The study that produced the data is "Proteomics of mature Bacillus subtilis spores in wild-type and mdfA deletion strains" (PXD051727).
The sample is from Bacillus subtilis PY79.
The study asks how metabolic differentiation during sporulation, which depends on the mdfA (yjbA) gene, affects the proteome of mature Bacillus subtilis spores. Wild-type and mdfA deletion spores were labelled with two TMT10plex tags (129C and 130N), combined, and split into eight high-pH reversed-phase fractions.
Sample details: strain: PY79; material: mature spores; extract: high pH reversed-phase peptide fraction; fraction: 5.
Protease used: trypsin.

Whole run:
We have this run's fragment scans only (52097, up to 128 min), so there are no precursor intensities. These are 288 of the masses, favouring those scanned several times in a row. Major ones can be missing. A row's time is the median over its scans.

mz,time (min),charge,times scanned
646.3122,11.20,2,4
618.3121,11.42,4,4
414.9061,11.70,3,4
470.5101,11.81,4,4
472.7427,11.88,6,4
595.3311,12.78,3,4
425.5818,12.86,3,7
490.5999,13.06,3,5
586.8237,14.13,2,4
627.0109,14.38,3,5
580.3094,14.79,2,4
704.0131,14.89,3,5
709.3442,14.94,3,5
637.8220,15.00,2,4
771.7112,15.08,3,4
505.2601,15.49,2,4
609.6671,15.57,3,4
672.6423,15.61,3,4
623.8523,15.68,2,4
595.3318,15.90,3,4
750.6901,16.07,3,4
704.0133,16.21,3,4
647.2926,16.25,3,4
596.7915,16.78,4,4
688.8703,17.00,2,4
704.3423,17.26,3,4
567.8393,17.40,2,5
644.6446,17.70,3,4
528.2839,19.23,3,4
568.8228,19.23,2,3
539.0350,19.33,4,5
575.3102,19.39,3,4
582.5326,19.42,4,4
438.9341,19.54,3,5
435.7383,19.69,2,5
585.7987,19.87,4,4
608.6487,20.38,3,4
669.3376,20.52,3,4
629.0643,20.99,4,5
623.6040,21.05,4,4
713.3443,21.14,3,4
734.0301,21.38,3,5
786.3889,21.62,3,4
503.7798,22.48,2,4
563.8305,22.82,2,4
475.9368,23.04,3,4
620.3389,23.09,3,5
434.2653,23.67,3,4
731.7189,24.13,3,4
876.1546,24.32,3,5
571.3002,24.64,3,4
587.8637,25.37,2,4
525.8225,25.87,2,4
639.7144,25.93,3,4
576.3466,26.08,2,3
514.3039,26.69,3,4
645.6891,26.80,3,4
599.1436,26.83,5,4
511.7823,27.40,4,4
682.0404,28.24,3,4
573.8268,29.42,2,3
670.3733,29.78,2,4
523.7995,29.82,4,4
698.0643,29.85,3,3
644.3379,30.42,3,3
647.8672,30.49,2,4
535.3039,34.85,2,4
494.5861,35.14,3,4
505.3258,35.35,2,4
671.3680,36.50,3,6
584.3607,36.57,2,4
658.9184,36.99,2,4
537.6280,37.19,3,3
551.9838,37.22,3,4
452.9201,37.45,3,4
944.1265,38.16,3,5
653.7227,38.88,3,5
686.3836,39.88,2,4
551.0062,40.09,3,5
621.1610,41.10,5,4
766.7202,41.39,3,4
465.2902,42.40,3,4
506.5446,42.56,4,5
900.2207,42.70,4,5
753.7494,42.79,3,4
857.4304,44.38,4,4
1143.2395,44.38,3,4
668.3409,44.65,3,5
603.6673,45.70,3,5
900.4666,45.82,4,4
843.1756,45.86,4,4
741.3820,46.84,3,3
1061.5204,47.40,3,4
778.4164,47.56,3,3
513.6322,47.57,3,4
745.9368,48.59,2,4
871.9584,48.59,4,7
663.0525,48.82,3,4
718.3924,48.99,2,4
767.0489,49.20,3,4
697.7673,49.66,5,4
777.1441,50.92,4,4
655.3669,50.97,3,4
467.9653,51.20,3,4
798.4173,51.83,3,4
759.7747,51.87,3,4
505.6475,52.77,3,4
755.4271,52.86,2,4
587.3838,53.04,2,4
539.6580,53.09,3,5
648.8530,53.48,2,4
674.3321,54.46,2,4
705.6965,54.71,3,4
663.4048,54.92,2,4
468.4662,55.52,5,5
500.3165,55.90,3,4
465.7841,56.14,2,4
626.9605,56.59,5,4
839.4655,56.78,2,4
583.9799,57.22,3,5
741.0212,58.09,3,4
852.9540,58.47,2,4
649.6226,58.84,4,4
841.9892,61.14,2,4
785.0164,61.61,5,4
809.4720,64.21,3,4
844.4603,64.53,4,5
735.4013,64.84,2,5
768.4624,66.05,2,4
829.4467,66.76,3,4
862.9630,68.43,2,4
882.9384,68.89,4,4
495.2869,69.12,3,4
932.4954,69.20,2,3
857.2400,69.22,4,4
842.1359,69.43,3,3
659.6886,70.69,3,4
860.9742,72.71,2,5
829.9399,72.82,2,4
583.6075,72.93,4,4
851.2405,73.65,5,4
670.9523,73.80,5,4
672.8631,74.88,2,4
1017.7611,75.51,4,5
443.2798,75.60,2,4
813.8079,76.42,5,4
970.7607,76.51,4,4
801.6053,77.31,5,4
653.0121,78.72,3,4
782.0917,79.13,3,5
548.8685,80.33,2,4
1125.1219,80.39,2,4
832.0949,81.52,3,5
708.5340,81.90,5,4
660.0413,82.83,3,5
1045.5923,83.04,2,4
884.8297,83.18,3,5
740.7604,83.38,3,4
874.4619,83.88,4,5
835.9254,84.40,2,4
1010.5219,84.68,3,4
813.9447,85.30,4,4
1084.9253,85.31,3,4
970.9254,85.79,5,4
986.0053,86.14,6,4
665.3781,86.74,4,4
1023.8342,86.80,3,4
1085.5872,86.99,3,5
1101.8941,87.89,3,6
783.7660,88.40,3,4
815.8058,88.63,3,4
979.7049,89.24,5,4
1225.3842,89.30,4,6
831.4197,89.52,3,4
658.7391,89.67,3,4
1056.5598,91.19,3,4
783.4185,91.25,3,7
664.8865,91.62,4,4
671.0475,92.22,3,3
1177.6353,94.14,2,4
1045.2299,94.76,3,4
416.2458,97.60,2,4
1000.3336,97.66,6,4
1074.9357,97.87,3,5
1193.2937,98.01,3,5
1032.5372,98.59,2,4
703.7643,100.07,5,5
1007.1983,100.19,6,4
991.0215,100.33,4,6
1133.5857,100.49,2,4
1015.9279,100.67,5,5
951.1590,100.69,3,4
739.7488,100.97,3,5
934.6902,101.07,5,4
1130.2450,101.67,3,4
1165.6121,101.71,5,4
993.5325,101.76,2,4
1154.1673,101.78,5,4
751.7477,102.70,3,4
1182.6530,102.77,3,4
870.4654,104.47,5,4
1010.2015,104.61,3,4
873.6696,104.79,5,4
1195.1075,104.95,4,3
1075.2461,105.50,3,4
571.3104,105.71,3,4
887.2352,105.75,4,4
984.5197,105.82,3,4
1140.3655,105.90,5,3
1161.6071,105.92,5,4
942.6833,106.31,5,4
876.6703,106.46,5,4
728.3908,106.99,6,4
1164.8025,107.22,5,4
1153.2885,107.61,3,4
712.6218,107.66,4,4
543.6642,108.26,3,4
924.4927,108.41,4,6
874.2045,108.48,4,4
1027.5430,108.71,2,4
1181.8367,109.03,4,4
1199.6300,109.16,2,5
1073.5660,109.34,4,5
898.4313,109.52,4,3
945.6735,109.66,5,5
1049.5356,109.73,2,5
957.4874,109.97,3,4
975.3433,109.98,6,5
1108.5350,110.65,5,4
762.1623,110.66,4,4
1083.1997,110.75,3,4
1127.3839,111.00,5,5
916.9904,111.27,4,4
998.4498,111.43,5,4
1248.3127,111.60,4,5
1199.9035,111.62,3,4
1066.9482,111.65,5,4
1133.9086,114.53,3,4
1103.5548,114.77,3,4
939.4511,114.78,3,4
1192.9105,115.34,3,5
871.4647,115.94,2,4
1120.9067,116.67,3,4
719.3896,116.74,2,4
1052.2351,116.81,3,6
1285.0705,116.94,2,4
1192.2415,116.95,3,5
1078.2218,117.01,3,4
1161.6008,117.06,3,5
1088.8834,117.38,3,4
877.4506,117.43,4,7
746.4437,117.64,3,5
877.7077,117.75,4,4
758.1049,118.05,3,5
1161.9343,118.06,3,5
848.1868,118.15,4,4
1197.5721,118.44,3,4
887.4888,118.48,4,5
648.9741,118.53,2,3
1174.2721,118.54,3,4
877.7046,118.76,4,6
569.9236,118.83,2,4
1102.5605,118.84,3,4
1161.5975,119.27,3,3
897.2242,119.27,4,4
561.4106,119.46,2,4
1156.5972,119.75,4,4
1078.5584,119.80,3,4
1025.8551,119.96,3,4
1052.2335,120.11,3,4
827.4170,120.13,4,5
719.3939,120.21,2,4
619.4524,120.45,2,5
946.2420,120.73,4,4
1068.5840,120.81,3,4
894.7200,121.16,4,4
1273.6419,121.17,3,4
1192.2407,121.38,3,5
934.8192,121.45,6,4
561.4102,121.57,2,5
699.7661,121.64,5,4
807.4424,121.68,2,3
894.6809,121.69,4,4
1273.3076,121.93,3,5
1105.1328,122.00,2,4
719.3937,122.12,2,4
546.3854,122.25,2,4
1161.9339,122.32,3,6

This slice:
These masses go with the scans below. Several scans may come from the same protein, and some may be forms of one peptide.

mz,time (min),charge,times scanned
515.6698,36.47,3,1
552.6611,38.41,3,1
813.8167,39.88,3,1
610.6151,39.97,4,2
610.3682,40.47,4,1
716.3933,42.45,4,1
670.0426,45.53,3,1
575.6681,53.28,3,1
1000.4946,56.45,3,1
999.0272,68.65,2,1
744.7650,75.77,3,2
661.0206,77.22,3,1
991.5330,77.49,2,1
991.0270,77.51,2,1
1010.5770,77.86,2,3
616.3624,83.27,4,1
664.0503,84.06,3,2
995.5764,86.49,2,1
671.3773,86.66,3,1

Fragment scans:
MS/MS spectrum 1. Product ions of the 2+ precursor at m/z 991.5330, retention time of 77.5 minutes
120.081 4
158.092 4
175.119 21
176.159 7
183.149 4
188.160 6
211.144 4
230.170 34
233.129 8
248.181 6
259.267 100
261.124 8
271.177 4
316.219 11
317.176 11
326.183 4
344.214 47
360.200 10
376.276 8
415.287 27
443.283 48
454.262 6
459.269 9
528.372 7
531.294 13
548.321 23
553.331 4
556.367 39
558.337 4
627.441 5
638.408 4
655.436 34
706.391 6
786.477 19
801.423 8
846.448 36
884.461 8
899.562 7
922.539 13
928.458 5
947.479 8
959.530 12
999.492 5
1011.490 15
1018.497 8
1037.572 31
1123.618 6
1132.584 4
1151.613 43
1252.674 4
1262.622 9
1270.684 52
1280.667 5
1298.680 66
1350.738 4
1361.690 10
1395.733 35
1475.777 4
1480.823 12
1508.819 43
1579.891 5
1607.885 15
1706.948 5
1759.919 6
Fragment ions:
- y(1)-NH3, 158.092
- y(1), 175.119
- intact tag, 230.170
- y(2)-NH3, 271.177
- a(1), 316.219
- b(1), 344.214
- a(2), 415.287
- b(2), 443.283
- a(3), 528.372
- y(4)-NH3, 531.294
- y(4), 548.321
- b(3), 556.367
- a(4), 627.441
- b(4)-NH3, 638.408
- b(4), 655.436
- y(6), 706.391
- b(5), 786.477
- y(8)-CH4SO, 846.448
- b(6), 899.562
- y(10)-CH4SO, 1018.497
- y(12)-CH4SO, 1262.622
- y(13)-CH4SO, 1361.690
Peptide: (tmt)-NVIVMIGDGM(ox)GTPYIR via the M+1 peak
Confidence in the match: firm

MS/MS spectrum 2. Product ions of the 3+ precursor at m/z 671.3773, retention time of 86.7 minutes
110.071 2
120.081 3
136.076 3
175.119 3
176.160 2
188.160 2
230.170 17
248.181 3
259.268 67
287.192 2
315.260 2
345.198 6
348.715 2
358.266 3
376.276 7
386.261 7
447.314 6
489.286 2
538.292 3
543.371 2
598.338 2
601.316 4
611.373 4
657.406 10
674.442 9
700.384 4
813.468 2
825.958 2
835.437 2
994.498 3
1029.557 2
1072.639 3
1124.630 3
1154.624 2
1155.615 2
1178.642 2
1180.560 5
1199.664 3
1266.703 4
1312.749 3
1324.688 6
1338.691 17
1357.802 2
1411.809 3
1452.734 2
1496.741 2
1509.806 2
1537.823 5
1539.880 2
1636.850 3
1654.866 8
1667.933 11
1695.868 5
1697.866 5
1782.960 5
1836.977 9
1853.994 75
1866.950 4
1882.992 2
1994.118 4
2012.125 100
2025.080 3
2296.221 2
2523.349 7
Fragment ions:
- imm. F, 120.081
- intact tag, 230.170
- b(1), 345.198
- y(1)-H2O, 358.266
- y(1), 376.276
- y(2), 447.314
- y(3)-NH3, 543.371
- b(3), 601.316
- y(5), 674.442
- b(4), 700.384
- b(5), 813.468
- y(14)-NH3²⁺, 825.958
- y(8), 1029.557
- y(9)-H2O, 1124.630
- y(10), 1199.664
- y(11), 1312.749
- b(10), 1338.691
- y(12), 1411.809
- b(12), 1452.734
- y(13), 1539.880
- b(14), 1636.850
- y(14), 1667.933
- precursor, 2012.125
Peptide: (tmt)-DQQVLGLFADGGLAK(tmt) and a sodium ion in place of a proton (+21.982 Da), position not fixed by the fragments
Confidence in the match: good

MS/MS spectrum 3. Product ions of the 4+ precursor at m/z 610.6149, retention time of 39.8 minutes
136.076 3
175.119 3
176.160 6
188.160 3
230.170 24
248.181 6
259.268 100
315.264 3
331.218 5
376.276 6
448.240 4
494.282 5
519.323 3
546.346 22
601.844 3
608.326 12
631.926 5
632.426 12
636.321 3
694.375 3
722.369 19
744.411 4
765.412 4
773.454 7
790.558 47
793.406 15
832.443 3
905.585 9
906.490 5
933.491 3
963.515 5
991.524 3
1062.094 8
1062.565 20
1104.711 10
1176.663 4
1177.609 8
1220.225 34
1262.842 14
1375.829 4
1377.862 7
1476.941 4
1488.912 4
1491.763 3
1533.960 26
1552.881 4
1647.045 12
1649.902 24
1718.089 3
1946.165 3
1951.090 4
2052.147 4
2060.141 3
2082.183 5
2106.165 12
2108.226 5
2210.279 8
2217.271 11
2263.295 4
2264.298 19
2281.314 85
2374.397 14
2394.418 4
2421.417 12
Fragment ions:
- imm. Y, 136.076
- intact tag, 230.170
- b(1), 331.218
- y(1), 376.276
- b(2), 494.282
- b(3), 608.326
- y(5)²⁺, 631.926
- a(4), 694.375
- b(4), 722.369
- a(5), 765.412
- y(3), 790.558
- b(5), 793.406
- y(4), 905.585
- b(6), 906.490
- b(7), 963.515
- b(9), 1177.609
- precursor²⁺, 1220.225
- y(5), 1262.842
- y(6), 1377.862
- y(7), 1476.941
- y(8), 1533.960
- y(9), 1647.045
- b(11), 1649.902
- y(10), 1718.089
- y(12), 1946.165
Peptide: (tmt)-TYNNAIGVDK(tmt)N(deam)GK(tmt)K(tmt)
Confidence in the match: firm

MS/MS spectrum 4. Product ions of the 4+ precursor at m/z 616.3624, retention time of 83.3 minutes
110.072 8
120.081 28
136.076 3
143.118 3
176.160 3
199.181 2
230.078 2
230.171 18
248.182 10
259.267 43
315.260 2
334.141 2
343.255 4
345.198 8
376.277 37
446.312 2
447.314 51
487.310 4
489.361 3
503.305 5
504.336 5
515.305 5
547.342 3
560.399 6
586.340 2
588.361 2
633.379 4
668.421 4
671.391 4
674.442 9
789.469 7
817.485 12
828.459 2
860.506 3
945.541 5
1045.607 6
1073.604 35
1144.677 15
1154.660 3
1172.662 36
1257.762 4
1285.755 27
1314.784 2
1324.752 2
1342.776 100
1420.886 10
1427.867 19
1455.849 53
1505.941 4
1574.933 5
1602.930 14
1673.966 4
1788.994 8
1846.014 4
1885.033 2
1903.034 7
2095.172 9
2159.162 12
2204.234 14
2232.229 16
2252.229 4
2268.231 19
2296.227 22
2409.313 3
Compared with scan 2, this peptide measures about 450.31 Da heavier. Shared peaks include that scan's y(1), y(2) and y(5). Moved by the same mass: scan 2's b(10) to 1788.994 (b(12) here), b(12) to 1903.034 (b(14) here).
Fragment ions:
- imm. F, 120.081
- int(DGG), 230.078
- intact tag, 230.171
- int(FAD), 334.141
- b(1), 345.198
- y(1), 376.277
- y(2), 447.314
- y(3), 560.399
- y(5), 674.442
- y(6), 789.469
- b(3), 817.485
- y(7), 860.506
- b(4), 945.541
- a(5), 1045.607
- b(5), 1073.604
- a(6), 1144.677
- b(6)-H2O, 1154.660
- b(6), 1172.662
- a(7), 1257.762
- b(7), 1285.755
- a(8), 1314.784
- b(8), 1342.776
- a(9), 1427.867
- b(9), 1455.849
- a(10), 1574.933
- b(10), 1602.930
- b(11), 1673.966
- b(12), 1788.994
- b(13), 1846.014
- b(14)-H2O, 1885.033
- b(14), 1903.034
Peptide: (tmt)-N(deam)K(tmt)DQQVLGLFADGGLAK(tmt)
Confidence in the match: firm

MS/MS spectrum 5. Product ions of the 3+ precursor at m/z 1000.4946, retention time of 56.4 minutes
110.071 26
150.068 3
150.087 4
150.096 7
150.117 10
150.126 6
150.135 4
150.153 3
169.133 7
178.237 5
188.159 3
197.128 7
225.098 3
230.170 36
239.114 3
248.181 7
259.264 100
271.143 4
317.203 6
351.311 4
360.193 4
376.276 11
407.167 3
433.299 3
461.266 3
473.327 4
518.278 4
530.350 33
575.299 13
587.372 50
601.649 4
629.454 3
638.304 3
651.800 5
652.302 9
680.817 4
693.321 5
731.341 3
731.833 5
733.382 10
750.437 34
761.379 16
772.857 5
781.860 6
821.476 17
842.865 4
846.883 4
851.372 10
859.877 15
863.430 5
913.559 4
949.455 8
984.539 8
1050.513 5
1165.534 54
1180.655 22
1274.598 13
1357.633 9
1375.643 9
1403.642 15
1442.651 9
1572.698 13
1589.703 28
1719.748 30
Fragment ions:
- imm. H, 110.071
- int(VP-CO), 169.133
- int(VP), 197.128
- intact tag, 230.170
- int(HT), 239.114
- b(1), 317.203
- int(PVY), 360.193
- y(1), 376.276
- y(2), 433.299
- b(3), 518.278
- y(3), 530.350
- b(4), 575.299
- y(4), 587.372
- b(10)²⁺, 651.800
- b(10)²⁺ M+1, 652.302
- b(11)-H2O²⁺, 693.321
- a(5), 733.382
- y(5), 750.437
- b(5), 761.379
- y(6), 821.476
- b(14)-NH3²⁺, 851.372
- b(14)²⁺, 859.877
- b(7), 949.455
- y(7), 984.539
- b(8), 1050.513
- b(9), 1165.534
- y(9), 1180.655
- a(11), 1375.643
- b(11), 1403.642
- b(12)-H2O, 1442.651
- b(13), 1589.703
Peptide: (tmt)-SNSGWTSTDHTGEEVPVYAYGPGK(tmt) via the M+2 peak
Confidence in the match: firm

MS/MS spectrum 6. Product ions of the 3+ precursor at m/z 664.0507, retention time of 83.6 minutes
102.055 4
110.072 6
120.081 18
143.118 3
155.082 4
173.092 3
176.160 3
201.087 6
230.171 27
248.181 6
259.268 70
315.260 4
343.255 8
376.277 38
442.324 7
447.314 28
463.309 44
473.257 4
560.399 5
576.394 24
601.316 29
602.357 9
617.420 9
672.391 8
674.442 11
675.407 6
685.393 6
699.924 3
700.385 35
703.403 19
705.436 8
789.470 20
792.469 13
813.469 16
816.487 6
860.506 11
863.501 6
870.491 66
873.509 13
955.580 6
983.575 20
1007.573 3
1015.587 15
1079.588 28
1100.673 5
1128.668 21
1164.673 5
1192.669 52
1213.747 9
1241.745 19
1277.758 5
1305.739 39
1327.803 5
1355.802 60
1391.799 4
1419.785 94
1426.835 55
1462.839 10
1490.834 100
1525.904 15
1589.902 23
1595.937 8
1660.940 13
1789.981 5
Relative to scan 2, the neutral mass is about 21.98 Da lighter. Shared peaks include that scan's b(3), b(4), b(5), y(1), y(2) and y(5). Shifted by that mass: scan 2's y(8) to 1007.573.
Fragment ions:
- imm. F, 120.081
- intact tag, 230.171
- y(1), 376.277
- y(2), 447.314
- b(2), 473.257
- y(3), 560.399
- b(3), 601.316
- y(4), 617.420
- a(4), 672.391
- y(5), 674.442
- b(4), 700.385
- y(6), 789.470
- b(5), 813.469
- y(7), 860.506
- b(6), 870.491
- a(7), 955.580
- b(7), 983.575
- y(8), 1007.573
Peptide: (tmt)-DQQVLGLFADGGLAK(tmt)
Confidence in the match: firm

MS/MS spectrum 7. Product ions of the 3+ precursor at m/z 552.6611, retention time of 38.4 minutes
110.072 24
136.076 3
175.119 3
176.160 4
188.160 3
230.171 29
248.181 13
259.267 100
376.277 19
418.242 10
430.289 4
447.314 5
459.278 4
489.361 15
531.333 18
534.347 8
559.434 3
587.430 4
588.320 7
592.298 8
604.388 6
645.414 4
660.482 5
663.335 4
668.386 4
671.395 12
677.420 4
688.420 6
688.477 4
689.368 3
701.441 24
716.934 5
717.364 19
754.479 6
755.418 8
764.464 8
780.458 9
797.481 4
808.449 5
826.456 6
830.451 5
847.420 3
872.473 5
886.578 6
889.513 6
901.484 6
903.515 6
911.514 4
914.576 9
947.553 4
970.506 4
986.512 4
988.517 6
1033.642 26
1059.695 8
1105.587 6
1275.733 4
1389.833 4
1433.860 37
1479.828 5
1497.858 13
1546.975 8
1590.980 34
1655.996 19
Fragment ions:
- intact tag, 230.171
- y(1), 376.277
- y(2)-NH3, 430.289
- y(2), 447.314
- a(1), 559.434
- b(1), 587.430
- a(2), 660.482
- y(4)-CH4SO, 677.420
- b(2), 688.477
- a(4), 886.578
- y(6)-CH4SO, 903.515
- b(4), 914.576
Peptide: (tmt)-K(tmt)TPEFM(ox)AK(tmt) via the M+1 peak
Confidence in the match: fair

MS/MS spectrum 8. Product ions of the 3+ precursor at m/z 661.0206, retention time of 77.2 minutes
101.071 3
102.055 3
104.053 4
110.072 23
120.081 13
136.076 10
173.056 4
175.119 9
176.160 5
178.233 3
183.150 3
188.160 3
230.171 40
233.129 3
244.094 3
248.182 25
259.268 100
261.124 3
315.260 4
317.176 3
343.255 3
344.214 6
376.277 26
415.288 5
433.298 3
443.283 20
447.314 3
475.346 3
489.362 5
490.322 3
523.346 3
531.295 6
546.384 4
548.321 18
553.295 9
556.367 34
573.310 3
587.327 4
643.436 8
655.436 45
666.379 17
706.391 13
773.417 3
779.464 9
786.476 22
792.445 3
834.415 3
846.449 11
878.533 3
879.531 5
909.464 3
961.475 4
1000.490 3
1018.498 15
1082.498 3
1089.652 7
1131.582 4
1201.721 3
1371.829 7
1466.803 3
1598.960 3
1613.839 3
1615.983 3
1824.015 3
Fragment ions:
- imm. M, 104.053
- imm. Y, 136.076
- y(1), 175.119
- intact tag, 230.171
- b(1), 344.214
- a(2), 415.288
- b(2), 443.283
- y(4)-NH3, 531.295
- y(4), 548.321
- b(3), 556.367
- b(4), 655.436
- y(6), 706.391
- b(5), 786.476
- y(8)-CH4SO, 846.449
- y(9)-CH4SO, 961.475
- y(10)-CH4SO, 1018.498
- y(10), 1082.498
- y(11)-CH4SO, 1131.582
Peptide: (tmt)-NVIVMIGDGM(ox)GTPYIR
Confidence in the match: firm

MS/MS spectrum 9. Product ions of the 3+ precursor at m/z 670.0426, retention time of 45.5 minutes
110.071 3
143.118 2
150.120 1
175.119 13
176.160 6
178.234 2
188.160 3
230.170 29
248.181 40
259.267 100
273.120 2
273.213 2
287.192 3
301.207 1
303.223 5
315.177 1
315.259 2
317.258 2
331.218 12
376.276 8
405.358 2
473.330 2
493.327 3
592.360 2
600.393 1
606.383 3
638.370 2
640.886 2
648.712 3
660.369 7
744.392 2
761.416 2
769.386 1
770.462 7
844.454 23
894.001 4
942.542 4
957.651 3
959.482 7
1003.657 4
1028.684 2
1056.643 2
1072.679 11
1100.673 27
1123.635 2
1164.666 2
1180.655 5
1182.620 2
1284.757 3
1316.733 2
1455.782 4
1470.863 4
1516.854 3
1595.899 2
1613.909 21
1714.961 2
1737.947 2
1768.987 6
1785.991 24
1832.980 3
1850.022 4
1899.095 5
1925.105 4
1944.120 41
Fragment ions:
- y(1), 175.119
- intact tag, 230.170
- y(2)-NH3, 273.120
- a(1), 303.223
- b(1), 331.218
- b(5)²⁺, 493.327
- precursor-CH4SO³⁺, 648.712
- y(6), 660.369
- y(7)-NH3, 744.392
- y(7), 761.416
- y(8)-CH4SO, 844.454
- y(9)-CH4SO, 959.482
- a(6), 1072.679
- b(6), 1100.673
- b(8)-CH4SO, 1284.757
- y(10)-CH4SO, 1316.733
- b(10)-CH4SO, 1470.863
- b(10)-H2O, 1516.854
- y(13)-CH4SO, 1613.909
Peptide: (tmt)-TPSLK(tmt)DM(ox)TVSAIDR
Confidence in the match: good

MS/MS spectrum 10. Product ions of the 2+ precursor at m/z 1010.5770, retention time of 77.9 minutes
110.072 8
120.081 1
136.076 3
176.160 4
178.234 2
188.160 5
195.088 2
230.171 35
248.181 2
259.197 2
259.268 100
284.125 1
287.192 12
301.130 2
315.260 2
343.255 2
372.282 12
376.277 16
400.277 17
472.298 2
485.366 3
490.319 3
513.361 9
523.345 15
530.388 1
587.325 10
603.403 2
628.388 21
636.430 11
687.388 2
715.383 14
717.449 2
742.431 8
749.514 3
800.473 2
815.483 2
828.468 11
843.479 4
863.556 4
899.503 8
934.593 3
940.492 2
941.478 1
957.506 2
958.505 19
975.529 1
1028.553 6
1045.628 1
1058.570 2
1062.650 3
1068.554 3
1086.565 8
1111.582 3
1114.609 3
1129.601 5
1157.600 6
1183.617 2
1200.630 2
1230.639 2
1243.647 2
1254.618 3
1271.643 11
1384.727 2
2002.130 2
Fragment ions:
- imm. F, 120.081
- intact tag, 230.171
- a(1), 259.197
- b(1), 287.192
- a(2), 372.282
- y(1), 376.277
- b(2), 400.277
- a(3), 485.366
- b(3), 513.361
- y(2), 523.345
- b(4), 628.388
- y(3), 636.430
- b(5), 742.431
- y(4), 749.514
- a(6), 815.483
- b(6), 843.479
- y(5), 863.556
- y(6), 934.593
- b(7)-H2O, 940.492
- b(7)-NH3, 941.478
- b(7), 958.505
- y(7)-NH3, 1045.628
- a(8), 1058.570
- y(7), 1062.650
- b(8)-H2O, 1068.554
- b(8), 1086.565
- a(9), 1129.601
- b(9), 1157.600
- a(10), 1243.647
- b(10)-NH3, 1254.618
- b(10), 1271.643
- b(11), 1384.727
Peptide: (tmt)-GLIN(deam)NTDQANIIFK(tmt)
Confidence in the match: firm

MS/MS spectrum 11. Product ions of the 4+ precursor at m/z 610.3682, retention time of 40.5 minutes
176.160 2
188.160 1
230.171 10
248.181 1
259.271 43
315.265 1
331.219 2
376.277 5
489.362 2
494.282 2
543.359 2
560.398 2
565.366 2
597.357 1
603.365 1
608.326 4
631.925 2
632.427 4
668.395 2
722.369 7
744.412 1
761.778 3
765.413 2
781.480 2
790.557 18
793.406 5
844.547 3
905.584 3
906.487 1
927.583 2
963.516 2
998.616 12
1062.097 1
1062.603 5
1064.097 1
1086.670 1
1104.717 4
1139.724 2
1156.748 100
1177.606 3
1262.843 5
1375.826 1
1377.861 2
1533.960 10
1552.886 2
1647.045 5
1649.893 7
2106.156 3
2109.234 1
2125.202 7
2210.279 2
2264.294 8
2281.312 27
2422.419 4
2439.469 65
Compared with scan 3, this peptide measures about 0.99 Da lighter. Shared peaks include scan 3's b(3), b(4), b(5), b(6), b(7), b(9), y(1) and y(3).
Fragment ions:
- intact tag, 230.171
- b(1), 331.219
- y(1), 376.277
- b(2), 494.282
- b(3), 608.326
- b(4), 722.369
- a(5), 765.413
- y(3), 790.557
- b(5), 793.406
- b(6), 906.487
- b(7), 963.516
- b(9), 1177.606
Peptide: (tmt)-TYNNAIGVDK(tmt)NGK(tmt)K(tmt)
Confidence in the match: good

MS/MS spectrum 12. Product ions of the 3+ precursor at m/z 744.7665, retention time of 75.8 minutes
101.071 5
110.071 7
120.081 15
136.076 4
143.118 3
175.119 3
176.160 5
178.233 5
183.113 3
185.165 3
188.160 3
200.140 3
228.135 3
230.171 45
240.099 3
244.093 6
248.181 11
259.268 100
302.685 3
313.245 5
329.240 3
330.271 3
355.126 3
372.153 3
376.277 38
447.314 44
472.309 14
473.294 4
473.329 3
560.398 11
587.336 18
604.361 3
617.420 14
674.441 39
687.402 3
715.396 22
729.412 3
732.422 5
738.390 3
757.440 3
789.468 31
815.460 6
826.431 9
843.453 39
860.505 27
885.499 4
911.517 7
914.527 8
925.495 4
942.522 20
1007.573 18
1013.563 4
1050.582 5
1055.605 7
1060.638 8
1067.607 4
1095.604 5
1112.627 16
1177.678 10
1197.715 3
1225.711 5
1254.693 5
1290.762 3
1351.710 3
Relative to scan 4, the neutral mass is about 230.14 Da lighter. Recurring here: scan 4's y(1), y(2), y(3), y(5), y(6) and y(7). Moved by the same mass: scan 4's b(3) to 587.336, b(4) to 715.396, b(5) to 843.453, b(6) to 942.522, b(7) to 1055.605.
Fragment ions:
- imm. Q, 101.071
- imm. F, 120.081
- int(QV-CO), 200.140
- int(QV), 228.135
- intact tag, 230.171
- int(DQ), 244.093
- int(DQQ), 372.153
- y(1), 376.277
- y(2), 447.314
- b(2), 472.309
- int(K(tmt)D), 473.294
- y(3), 560.398
- b(3), 587.336
- y(4), 617.420
- y(5), 674.441
- a(4), 687.402
- b(4), 715.396
- int(K(tmt)DQQ), 729.412
- y(6), 789.468
- a(5), 815.460
- b(5)-NH3, 826.431
- b(5), 843.453
- y(7), 860.505
- a(6), 914.527
- b(6)-NH3, 925.495
- b(6), 942.522
- y(8), 1007.573
- b(7), 1055.605
- b(8)-NH3, 1095.604
- b(8), 1112.627
- y(10), 1177.678
- a(9), 1197.715
- b(9), 1225.711
- y(11), 1290.762
Peptide: NK(tmt)DQQVLGLFADGGLAK(tmt)
Confidence in the match: firm

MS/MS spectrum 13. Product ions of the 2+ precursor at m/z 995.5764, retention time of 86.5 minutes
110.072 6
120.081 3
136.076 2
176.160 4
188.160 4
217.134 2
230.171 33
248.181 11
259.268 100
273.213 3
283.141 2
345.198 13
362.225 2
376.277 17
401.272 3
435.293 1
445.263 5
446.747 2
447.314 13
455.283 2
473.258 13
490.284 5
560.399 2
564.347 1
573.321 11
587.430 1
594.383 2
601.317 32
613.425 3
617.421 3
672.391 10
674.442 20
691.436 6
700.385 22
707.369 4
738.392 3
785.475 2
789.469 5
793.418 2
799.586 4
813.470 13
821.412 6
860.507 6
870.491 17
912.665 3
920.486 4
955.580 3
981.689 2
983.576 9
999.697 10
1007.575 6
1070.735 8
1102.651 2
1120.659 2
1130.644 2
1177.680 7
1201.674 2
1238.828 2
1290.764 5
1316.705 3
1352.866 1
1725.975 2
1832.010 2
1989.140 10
Same neutral mass as scan 6, at another charge, but 3 min later. Recurring here: that scan's y(1), y(2), y(3), y(4), y(5), y(6), y(7) and y(8).
Fragment ions:
- imm. F, 120.081
- intact tag, 230.171
- b(1), 345.198
- y(1), 376.277
- a(2), 445.263
- y(2), 447.314
- b(2), 473.258
- y(3), 560.399
- a(3), 573.321
- b(3), 601.317
- y(4), 617.421
- a(4), 672.391
- y(5), 674.442
- b(4), 700.385
- a(5), 785.475
- y(6), 789.469
- b(5), 813.470
- y(7), 860.507
- b(6), 870.491
- a(7), 955.580
- b(7), 983.576
- y(8), 1007.575
- y(9)-H2O, 1102.651
- y(9), 1120.659
- b(8), 1130.644
- y(10), 1177.680
- b(9), 1201.674
- y(11), 1290.764
- b(10), 1316.705
Peptide: (tmt)-DQQVLGLFADGGLAK(tmt)
Confidence in the match: firm

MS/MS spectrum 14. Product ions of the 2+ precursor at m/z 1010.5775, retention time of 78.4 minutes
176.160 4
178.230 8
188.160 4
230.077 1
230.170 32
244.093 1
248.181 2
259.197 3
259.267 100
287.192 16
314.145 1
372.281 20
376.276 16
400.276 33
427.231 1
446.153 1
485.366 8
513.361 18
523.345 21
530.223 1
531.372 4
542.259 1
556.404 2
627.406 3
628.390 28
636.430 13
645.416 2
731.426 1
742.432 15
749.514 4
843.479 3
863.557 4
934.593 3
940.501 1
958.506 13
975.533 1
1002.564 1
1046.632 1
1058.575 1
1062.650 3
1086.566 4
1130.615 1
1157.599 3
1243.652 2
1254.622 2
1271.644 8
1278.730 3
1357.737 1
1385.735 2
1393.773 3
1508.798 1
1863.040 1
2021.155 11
Same precursor as scan 10. A modification may sit on another residue here, which would move the fragments between the two sites. Recurring here: that scan's b(10), y(1), y(2), y(3), y(4), y(5), y(6) and y(7).
Fragment ions:
- int(NN(deam)), 230.077
- intact tag, 230.170
- int(DQ), 244.093
- a(1), 259.197
- b(1), 287.192
- int(QAN), 314.145
- a(2), 372.281
- y(1), 376.276
- b(2), 400.276
- int(QANI), 427.231
- int(NN(deam)TD), 446.153
- a(3), 485.366
- b(3), 513.361
- y(2), 523.345
- b(4), 627.406
- y(3), 636.430
- b(5), 742.432
- y(4), 749.514
- b(6), 843.479
- y(5), 863.557
- y(6), 934.593
- b(7)-H2O, 940.501
- b(7), 958.506
- a(8), 1058.575
- y(7), 1062.650
- b(8), 1086.566
- b(9), 1157.599
- a(10), 1243.652
- b(10)-NH3, 1254.622
- b(10), 1271.644
- y(9), 1278.730
Peptide: (tmt)-GLINN(deam)TDQANIIFK(tmt)
Confidence in the match: fair
Other possibilities: (tmt)-GLIN(deam)NTDQANIIFK(tmt) (speculative)

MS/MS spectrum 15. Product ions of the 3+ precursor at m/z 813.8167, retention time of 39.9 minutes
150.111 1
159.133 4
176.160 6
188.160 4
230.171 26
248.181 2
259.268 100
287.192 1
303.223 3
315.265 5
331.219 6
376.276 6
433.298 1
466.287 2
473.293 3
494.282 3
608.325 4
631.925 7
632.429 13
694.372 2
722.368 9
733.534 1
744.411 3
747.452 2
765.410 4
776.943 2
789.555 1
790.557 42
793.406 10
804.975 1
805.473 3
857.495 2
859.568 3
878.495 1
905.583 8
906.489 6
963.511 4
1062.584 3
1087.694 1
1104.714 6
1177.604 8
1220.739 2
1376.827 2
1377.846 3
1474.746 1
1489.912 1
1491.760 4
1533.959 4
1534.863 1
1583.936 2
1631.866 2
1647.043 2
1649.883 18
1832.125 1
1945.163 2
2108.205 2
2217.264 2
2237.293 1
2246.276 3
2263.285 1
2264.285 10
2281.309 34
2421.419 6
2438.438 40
The same neutral mass as scan 3, in a different charge state and at about the same time. The peaks in common include that scan's b(9), b(11), y(1), y(3), y(4), y(5)²⁺, y(8) and y(9).
Fragment ions:
- intact tag, 230.171
- a(1), 303.223
- b(1), 331.219
- y(1), 376.276
- a(2), 466.287
- b(2), 494.282
- b(3), 608.325
- y(5)²⁺, 631.925
- a(4), 694.372
- b(4), 722.368
- y(2), 733.534
- a(5), 765.410
- y(3), 790.557
- b(5), 793.406
- a(6), 878.495
- y(4), 905.583
- b(6), 906.489
- b(7), 963.511
- b(8), 1062.584
- b(9), 1177.604
- y(8), 1533.959
- b(10), 1534.863
- y(9), 1647.043
- b(11), 1649.883
- y(11), 1832.125
Peptide: (tmt)-TYNNAIGVDK(tmt)N(deam)GK(tmt)K(tmt)
Confidence in the match: firm

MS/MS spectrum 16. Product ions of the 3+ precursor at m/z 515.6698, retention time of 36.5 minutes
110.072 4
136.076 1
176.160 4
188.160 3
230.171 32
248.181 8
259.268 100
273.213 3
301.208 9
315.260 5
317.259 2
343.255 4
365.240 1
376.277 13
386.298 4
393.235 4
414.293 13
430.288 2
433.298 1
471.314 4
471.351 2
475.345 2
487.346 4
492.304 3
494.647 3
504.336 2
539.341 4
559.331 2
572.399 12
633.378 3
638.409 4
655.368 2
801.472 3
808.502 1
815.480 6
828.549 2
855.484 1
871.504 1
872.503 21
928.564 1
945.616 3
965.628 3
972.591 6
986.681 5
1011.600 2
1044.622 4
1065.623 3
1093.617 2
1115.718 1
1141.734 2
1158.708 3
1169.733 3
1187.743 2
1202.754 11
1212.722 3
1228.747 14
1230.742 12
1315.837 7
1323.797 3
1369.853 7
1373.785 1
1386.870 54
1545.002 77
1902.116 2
Fragment ions:
- intact tag, 230.171
- a(1), 315.260
- b(1), 343.255
- y(1), 376.277
- b(2), 430.288
- y(2), 475.345
- b(3), 559.331
- y(3), 572.399
- y(5), 986.681
- y(6), 1115.718
- a(7), 1141.734
- b(7), 1169.733
- y(7), 1202.754
- precursor, 1545.002
Peptide: (tmt)-ISEGK(tmt)PVK(tmt)
Confidence in the match: good

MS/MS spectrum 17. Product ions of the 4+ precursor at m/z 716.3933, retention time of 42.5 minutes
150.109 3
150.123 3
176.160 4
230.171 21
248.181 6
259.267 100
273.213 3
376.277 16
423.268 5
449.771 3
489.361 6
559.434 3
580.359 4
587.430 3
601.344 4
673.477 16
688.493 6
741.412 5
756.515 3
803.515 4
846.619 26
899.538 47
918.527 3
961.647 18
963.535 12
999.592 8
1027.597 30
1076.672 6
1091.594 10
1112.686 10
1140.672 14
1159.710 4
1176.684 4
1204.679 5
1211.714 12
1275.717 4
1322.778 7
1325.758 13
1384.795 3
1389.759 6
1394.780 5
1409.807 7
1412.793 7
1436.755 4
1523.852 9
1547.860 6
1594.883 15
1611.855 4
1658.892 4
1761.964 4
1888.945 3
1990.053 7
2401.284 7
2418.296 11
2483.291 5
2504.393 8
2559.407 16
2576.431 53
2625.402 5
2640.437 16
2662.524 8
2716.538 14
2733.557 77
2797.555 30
Fragment ions:
- intact tag, 230.171
- y(1), 376.277
- y(2), 489.361
- a(1), 559.434
- b(1), 587.430
- a(2), 673.477
- y(3), 846.619
- b(4)-CH4SO, 899.538
- y(4), 961.647
- b(4), 963.535
- b(5)-CH4SO, 1027.597
- y(5), 1076.672
- b(5), 1091.594
- y(6)-CH4SO, 1159.710
- a(6), 1176.684
- b(6), 1204.679
- b(7)-CH4SO, 1211.714
- b(7), 1275.717
- y(7)-CH4SO, 1322.778
- b(8)-CH4SO, 1325.758
- b(8), 1389.759
- y(8)-CH4SO, 1409.807
- b(9)-CH4SO, 1412.793
- y(9)-CH4SO, 1523.852
- y(10)-CH4SO, 1594.883
- y(10), 1658.892
Peptide: (tmt)-K(tmt)NM(ox)DQIANSYM(ox)DDK(tmt)IK(tmt)
Confidence in the match: firm

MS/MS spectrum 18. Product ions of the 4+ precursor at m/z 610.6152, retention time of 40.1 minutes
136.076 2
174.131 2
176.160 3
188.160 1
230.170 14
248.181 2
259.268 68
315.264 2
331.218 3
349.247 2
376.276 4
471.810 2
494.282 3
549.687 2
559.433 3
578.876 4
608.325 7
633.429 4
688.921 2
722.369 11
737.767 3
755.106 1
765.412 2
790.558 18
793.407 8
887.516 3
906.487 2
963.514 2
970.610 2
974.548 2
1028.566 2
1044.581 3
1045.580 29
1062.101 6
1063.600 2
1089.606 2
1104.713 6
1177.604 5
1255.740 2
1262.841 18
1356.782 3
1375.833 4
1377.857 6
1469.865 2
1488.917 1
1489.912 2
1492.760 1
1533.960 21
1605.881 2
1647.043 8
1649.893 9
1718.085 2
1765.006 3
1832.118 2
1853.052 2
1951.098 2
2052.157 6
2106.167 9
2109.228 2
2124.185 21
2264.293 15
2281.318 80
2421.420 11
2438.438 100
The same precursor as scan 3 and at about the same time. The peaks in common include scan 3's b(11), y(1), y(3), y(5), y(6), y(8), y(9) and y(10).
Fragment ions:
- imm. Y, 136.076
- intact tag, 230.170
- b(1), 331.218
- y(1), 376.276
- b(2), 494.282
- y(9)³⁺, 549.687
- b(3), 608.325
- b(4), 722.369
- a(5), 765.412
- y(3), 790.558
- b(5), 793.407
- b(6), 906.487
- b(7), 963.514
- b(9), 1177.604
- y(5), 1262.841
- y(6), 1377.857
- y(8), 1533.960
- y(9), 1647.043
- b(11), 1649.893
- y(10), 1718.085
- y(11), 1832.118
- y(13), 2109.228
Peptide: (tmt)-TYNNAIGVDK(tmt)N(deam)GK(tmt)K(tmt)
Confidence in the match: firm

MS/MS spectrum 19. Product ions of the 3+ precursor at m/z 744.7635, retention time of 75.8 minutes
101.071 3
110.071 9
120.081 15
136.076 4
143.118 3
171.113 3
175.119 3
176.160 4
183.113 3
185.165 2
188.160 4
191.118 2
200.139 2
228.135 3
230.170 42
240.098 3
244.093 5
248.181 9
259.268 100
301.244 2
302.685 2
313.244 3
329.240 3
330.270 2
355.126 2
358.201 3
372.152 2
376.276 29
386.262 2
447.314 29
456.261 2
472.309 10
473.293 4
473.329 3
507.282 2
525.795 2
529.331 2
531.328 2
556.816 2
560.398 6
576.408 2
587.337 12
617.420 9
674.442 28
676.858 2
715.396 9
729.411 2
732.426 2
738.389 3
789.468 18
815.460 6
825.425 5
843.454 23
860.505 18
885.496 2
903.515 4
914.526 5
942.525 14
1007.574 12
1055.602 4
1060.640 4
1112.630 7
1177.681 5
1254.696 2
The same precursor as scan 12 and at about the same time. Recurring here: that scan's y(2), y(3), y(4), y(5), y(6), y(7), y(8) and y(10).
Fragment ions:
- imm. Q, 101.071
- imm. F, 120.081
- int(LG-CO), 143.118
- int(LG), 171.113
- int(QV-CO), 200.139
- int(QV), 228.135
- intact tag, 230.170
- int(DQ), 244.093
- b(4)²⁺, 358.201
- int(DQQ), 372.152
- y(1), 376.276
- y(2), 447.314
- b(2), 472.309
- int(K(tmt)D), 473.293
- b(8)²⁺, 556.816
- y(3), 560.398
- b(3), 587.337
- y(4), 617.420
- y(5), 674.442
- b(4), 715.396
- int(K(tmt)DQQ), 729.411
- y(6), 789.468
- a(5), 815.460
- b(5), 843.454
- y(7), 860.505
- a(6), 914.526
- b(6), 942.525
- y(8), 1007.574
- b(7), 1055.602
- b(8), 1112.630
- y(10), 1177.681
Peptide: NK(tmt)DQQVLGLFADGGLAK(tmt)
Confidence in the match: firm

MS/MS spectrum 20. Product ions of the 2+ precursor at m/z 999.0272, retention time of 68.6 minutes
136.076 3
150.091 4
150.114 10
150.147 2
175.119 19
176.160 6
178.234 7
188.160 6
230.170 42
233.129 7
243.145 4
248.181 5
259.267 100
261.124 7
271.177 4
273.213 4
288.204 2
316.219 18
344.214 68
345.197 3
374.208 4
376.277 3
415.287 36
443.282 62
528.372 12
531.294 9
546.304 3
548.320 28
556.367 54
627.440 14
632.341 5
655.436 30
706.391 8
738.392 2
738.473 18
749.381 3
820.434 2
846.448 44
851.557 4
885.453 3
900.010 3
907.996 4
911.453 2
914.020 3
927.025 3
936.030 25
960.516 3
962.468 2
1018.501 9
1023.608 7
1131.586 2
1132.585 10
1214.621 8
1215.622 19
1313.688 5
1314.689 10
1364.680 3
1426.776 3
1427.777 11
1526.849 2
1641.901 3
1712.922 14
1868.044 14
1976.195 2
Compared with scan 8, the neutral mass is about 16.00 Da heavier. Shared peaks include that scan's b(1), b(2), b(3), b(4), y(1), y(4) and y(6).
Fragment ions:
- imm. Y, 136.076
- y(1), 175.119
- intact tag, 230.170
- int(PY-CO), 233.129
- int(PY), 261.124
- y(2)-NH3, 271.177
- y(2), 288.204
- a(1), 316.219
- b(1), 344.214
- int(PYI), 374.208
- a(2), 415.287
- b(2), 443.282
- a(3), 528.372
- y(4)-NH3, 531.294
- y(4), 548.320
- b(3), 556.367
- a(4), 627.440
- y(5)-NH3, 632.341
- b(4), 655.436
- y(6), 706.391
- b(5)-CH4SO, 738.473
- y(8)-CH4SO, 846.448
- b(6)-CH4SO, 851.557
- y(10)-CH4SO, 1018.501
- b(8)-CH4SO, 1023.608
- y(11)-CH4SO, 1131.586
Peptide: (tmt)-NVIVM(ox)IGDGM(ox)GTPYIR
Confidence in the match: firm

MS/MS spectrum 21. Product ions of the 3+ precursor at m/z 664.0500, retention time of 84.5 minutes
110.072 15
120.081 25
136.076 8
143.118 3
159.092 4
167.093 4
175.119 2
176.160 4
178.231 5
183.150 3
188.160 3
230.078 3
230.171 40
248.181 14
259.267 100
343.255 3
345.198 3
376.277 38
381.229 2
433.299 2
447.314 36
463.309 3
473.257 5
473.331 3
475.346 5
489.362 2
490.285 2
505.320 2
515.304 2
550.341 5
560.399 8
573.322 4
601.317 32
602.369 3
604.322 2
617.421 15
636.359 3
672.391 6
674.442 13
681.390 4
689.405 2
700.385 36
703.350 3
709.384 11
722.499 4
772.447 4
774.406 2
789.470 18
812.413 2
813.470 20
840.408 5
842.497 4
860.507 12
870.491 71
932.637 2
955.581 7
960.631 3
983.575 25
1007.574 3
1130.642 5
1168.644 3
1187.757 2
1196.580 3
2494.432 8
The same precursor as scan 6. Shared peaks include scan 6's y(1), y(2), y(3), y(4), y(5), y(6), y(7) and y(8).
Fragment ions:
- imm. F, 120.081
- int(DGG), 230.078
- intact tag, 230.171
- b(1), 345.198
- y(1), 376.277
- y(2), 447.314
- b(2), 473.257
- y(3), 560.399
- a(3), 573.322
- b(3), 601.317
- y(4), 617.421
- a(4), 672.391
- y(5), 674.442
- b(4), 700.385
- y(6)-NH3, 772.447
- y(6), 789.470
- b(5), 813.470
- y(7)-H2O, 842.497
- y(7), 860.507
- b(6), 870.491
- a(7), 955.581
- b(7), 983.575
- y(8), 1007.574
- b(8), 1130.642
Peptide: (tmt)-DQQVLGLFADGGLAK(tmt)
Confidence in the match: firm

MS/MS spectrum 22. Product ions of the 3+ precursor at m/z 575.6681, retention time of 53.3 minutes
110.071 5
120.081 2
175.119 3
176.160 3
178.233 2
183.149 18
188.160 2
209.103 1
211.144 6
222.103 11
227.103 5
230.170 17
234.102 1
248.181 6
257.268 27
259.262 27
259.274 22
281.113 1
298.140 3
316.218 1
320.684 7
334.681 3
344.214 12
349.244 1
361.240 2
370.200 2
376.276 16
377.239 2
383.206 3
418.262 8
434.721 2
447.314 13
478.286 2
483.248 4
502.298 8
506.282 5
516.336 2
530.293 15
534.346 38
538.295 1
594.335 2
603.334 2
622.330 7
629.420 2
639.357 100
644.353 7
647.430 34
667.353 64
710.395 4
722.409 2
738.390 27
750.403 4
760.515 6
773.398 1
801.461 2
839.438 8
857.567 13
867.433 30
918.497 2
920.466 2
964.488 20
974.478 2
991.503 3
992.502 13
Fragment ions:
- imm. H, 110.071
- int(PI-CO), 183.149
- int(HA), 209.103
- int(PI), 211.144
- int(EP), 227.103
- intact tag, 230.170
- int(AEP), 298.140
- a(1), 316.218
- b(1), 344.214
- y(1), 376.276
- y(2), 447.314
- a(2), 502.298
- y(3)-H2O, 516.336
- b(2), 530.293
- y(3), 534.346
- y(4)-H2O, 629.420
- y(4), 647.430
- b(3), 667.353
- a(4), 710.395
- b(4), 738.390
- y(5), 760.515
- a(5), 839.438
- y(6), 857.567
- b(5), 867.433
- b(6), 964.488
Peptide: (tmt)-NWHAEPILSAK(tmt) via the M+1 peak
Confidence in the match: firm

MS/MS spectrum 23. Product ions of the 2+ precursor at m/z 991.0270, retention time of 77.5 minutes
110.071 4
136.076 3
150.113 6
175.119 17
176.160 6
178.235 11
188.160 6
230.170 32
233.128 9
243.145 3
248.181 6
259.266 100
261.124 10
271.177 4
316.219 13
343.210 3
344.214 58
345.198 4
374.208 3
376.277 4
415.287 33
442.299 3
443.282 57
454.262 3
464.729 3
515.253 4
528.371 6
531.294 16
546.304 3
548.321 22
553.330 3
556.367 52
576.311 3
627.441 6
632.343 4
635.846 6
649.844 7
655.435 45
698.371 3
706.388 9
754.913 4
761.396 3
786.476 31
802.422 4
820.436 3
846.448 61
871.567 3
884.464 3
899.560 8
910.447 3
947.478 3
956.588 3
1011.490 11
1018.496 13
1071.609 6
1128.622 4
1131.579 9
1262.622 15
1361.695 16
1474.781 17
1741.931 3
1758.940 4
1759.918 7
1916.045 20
The same neutral mass as scan 8, at another charge and at about the same time. The peaks in common include scan 8's b(1), b(2), b(3), b(4), b(5), y(1), y(4) and y(6).
Fragment ions:
- imm. Y, 136.076
- y(1), 175.119
- intact tag, 230.170
- int(PY-CO), 233.128
- int(PY), 261.124
- y(2)-NH3, 271.177
- a(1), 316.219
- b(1), 344.214
- int(PYI), 374.208
- a(2), 415.287
- b(2), 443.282
- a(3), 528.371
- y(4)-NH3, 531.294
- y(4), 548.321
- b(3), 556.367
- a(4), 627.441
- y(5)-NH3, 632.343
- b(4), 655.435
- y(6), 706.388
- b(5), 786.476
- y(8)-CH4SO, 846.448
- a(6), 871.567
- b(6), 899.560
- y(8), 910.447
- b(7), 956.588
- y(10)-CH4SO, 1018.496
- b(8), 1071.609
- b(9), 1128.622
- y(11)-CH4SO, 1131.579
- y(12)-CH4SO, 1262.622
- y(13)-CH4SO, 1361.695
- y(14)-CH4SO, 1474.781
Peptide: (tmt)-NVIVMIGDGM(ox)GTPYIR
Confidence in the match: firm

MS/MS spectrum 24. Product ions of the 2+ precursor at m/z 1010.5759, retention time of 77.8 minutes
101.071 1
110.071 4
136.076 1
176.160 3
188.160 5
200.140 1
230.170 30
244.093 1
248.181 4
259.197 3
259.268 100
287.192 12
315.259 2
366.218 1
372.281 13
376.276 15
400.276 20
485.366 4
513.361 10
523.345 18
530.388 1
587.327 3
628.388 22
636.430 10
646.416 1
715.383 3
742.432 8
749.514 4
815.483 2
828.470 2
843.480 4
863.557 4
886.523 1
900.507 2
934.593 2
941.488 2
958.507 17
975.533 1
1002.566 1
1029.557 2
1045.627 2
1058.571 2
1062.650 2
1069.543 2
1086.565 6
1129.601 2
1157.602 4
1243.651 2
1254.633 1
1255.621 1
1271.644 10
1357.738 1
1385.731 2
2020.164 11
The same precursor as scan 10 and at about the same time. Shared peaks include that scan's b(10), y(1), y(2), y(3), y(4), y(5), y(6) and y(7).
Fragment ions:
- imm. Q, 101.071
- intact tag, 230.170
- int(DQ), 244.093
- a(1), 259.197
- b(1), 287.192
- a(2), 372.281
- y(1), 376.276
- b(2), 400.276
- a(3), 485.366
- b(3), 513.361
- y(2), 523.345
- b(4), 628.388
- y(3), 636.430
- b(5), 742.432
- y(4), 749.514
- a(6), 815.483
- b(6), 843.480
- y(5), 863.557
- y(6), 934.593
- b(7)-NH3, 941.488
- b(7), 958.507
- y(7)-NH3, 1045.627
- a(8), 1058.571
- y(7), 1062.650
- b(8)-NH3, 1069.543
- b(8), 1086.565
- a(9), 1129.601
- b(9), 1157.602
- a(10), 1243.651
- b(10), 1271.644
- precursor, 2020.164
Peptide: (tmt)-GLIN(deam)NTDQANIIFK(tmt)
Confidence in the match: firm

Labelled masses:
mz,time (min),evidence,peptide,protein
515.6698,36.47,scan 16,(tmt)-ISEGK(tmt)PVK(tmt),phoA
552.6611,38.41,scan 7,(tmt)-K(tmt)TPEFM(ox)AK(tmt) via the M+1 peak (uncertain),"phoA, if the peptide is right"
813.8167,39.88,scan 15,(tmt)-TYNNAIGVDK(tmt)N(deam)GK(tmt)K(tmt),phoA
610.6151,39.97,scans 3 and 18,(tmt)-TYNNAIGVDK(tmt)N(deam)GK(tmt)K(tmt),phoA
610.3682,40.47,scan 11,(tmt)-TYNNAIGVDK(tmt)NGK(tmt)K(tmt),phoA
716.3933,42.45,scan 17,(tmt)-K(tmt)NM(ox)DQIANSYM(ox)DDK(tmt)IK(tmt),phoA
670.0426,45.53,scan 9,(tmt)-TPSLK(tmt)DM(ox)TVSAIDR,phoA
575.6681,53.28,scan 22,(tmt)-NWHAEPILSAK(tmt) via the M+1 peak,phoA
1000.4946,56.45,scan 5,(tmt)-SNSGWTSTDHTGEEVPVYAYGPGK(tmt) via the M+2 peak,phoA
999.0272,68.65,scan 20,(tmt)-NVIVM(ox)IGDGM(ox)GTPYIR,phoA
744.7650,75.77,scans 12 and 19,NK(tmt)DQQVLGLFADGGLAK(tmt),phoA
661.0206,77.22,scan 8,(tmt)-NVIVMIGDGM(ox)GTPYIR,phoA
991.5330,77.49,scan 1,(tmt)-NVIVMIGDGM(ox)GTPYIR via the M+1 peak,phoA
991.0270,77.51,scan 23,(tmt)-NVIVMIGDGM(ox)GTPYIR,phoA
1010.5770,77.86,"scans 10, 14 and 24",(tmt)-GLIN(deam)NTDQANIIFK(tmt),phoA
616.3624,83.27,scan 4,(tmt)-N(deam)K(tmt)DQQVLGLFADGGLAK(tmt),phoA
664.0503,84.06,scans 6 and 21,(tmt)-DQQVLGLFADGGLAK(tmt),phoA
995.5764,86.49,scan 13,(tmt)-DQQVLGLFADGGLAK(tmt),phoA
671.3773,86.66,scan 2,(tmt)-DQQVLGLFADGGLAK(tmt) + a sodium ion in place of a proton (+21.982 Da) (site open),phoA

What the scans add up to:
- Scans 1, 2, 3, 4, 5, 6, 8, 9, 10, 11, 12, 13, 14, 15, 16, 17, 18, 19, 20, 21, 22, 23 and 24: 10 peptides of Alkaline phosphatase 4 (phoA, P19406). These scans cover residues 51-66, 121-134, 173-188, 232-248, 256-269, 344-354, 364-371, 414-437 and 442-455 of its 461 residues. Scan 7 may belong here too.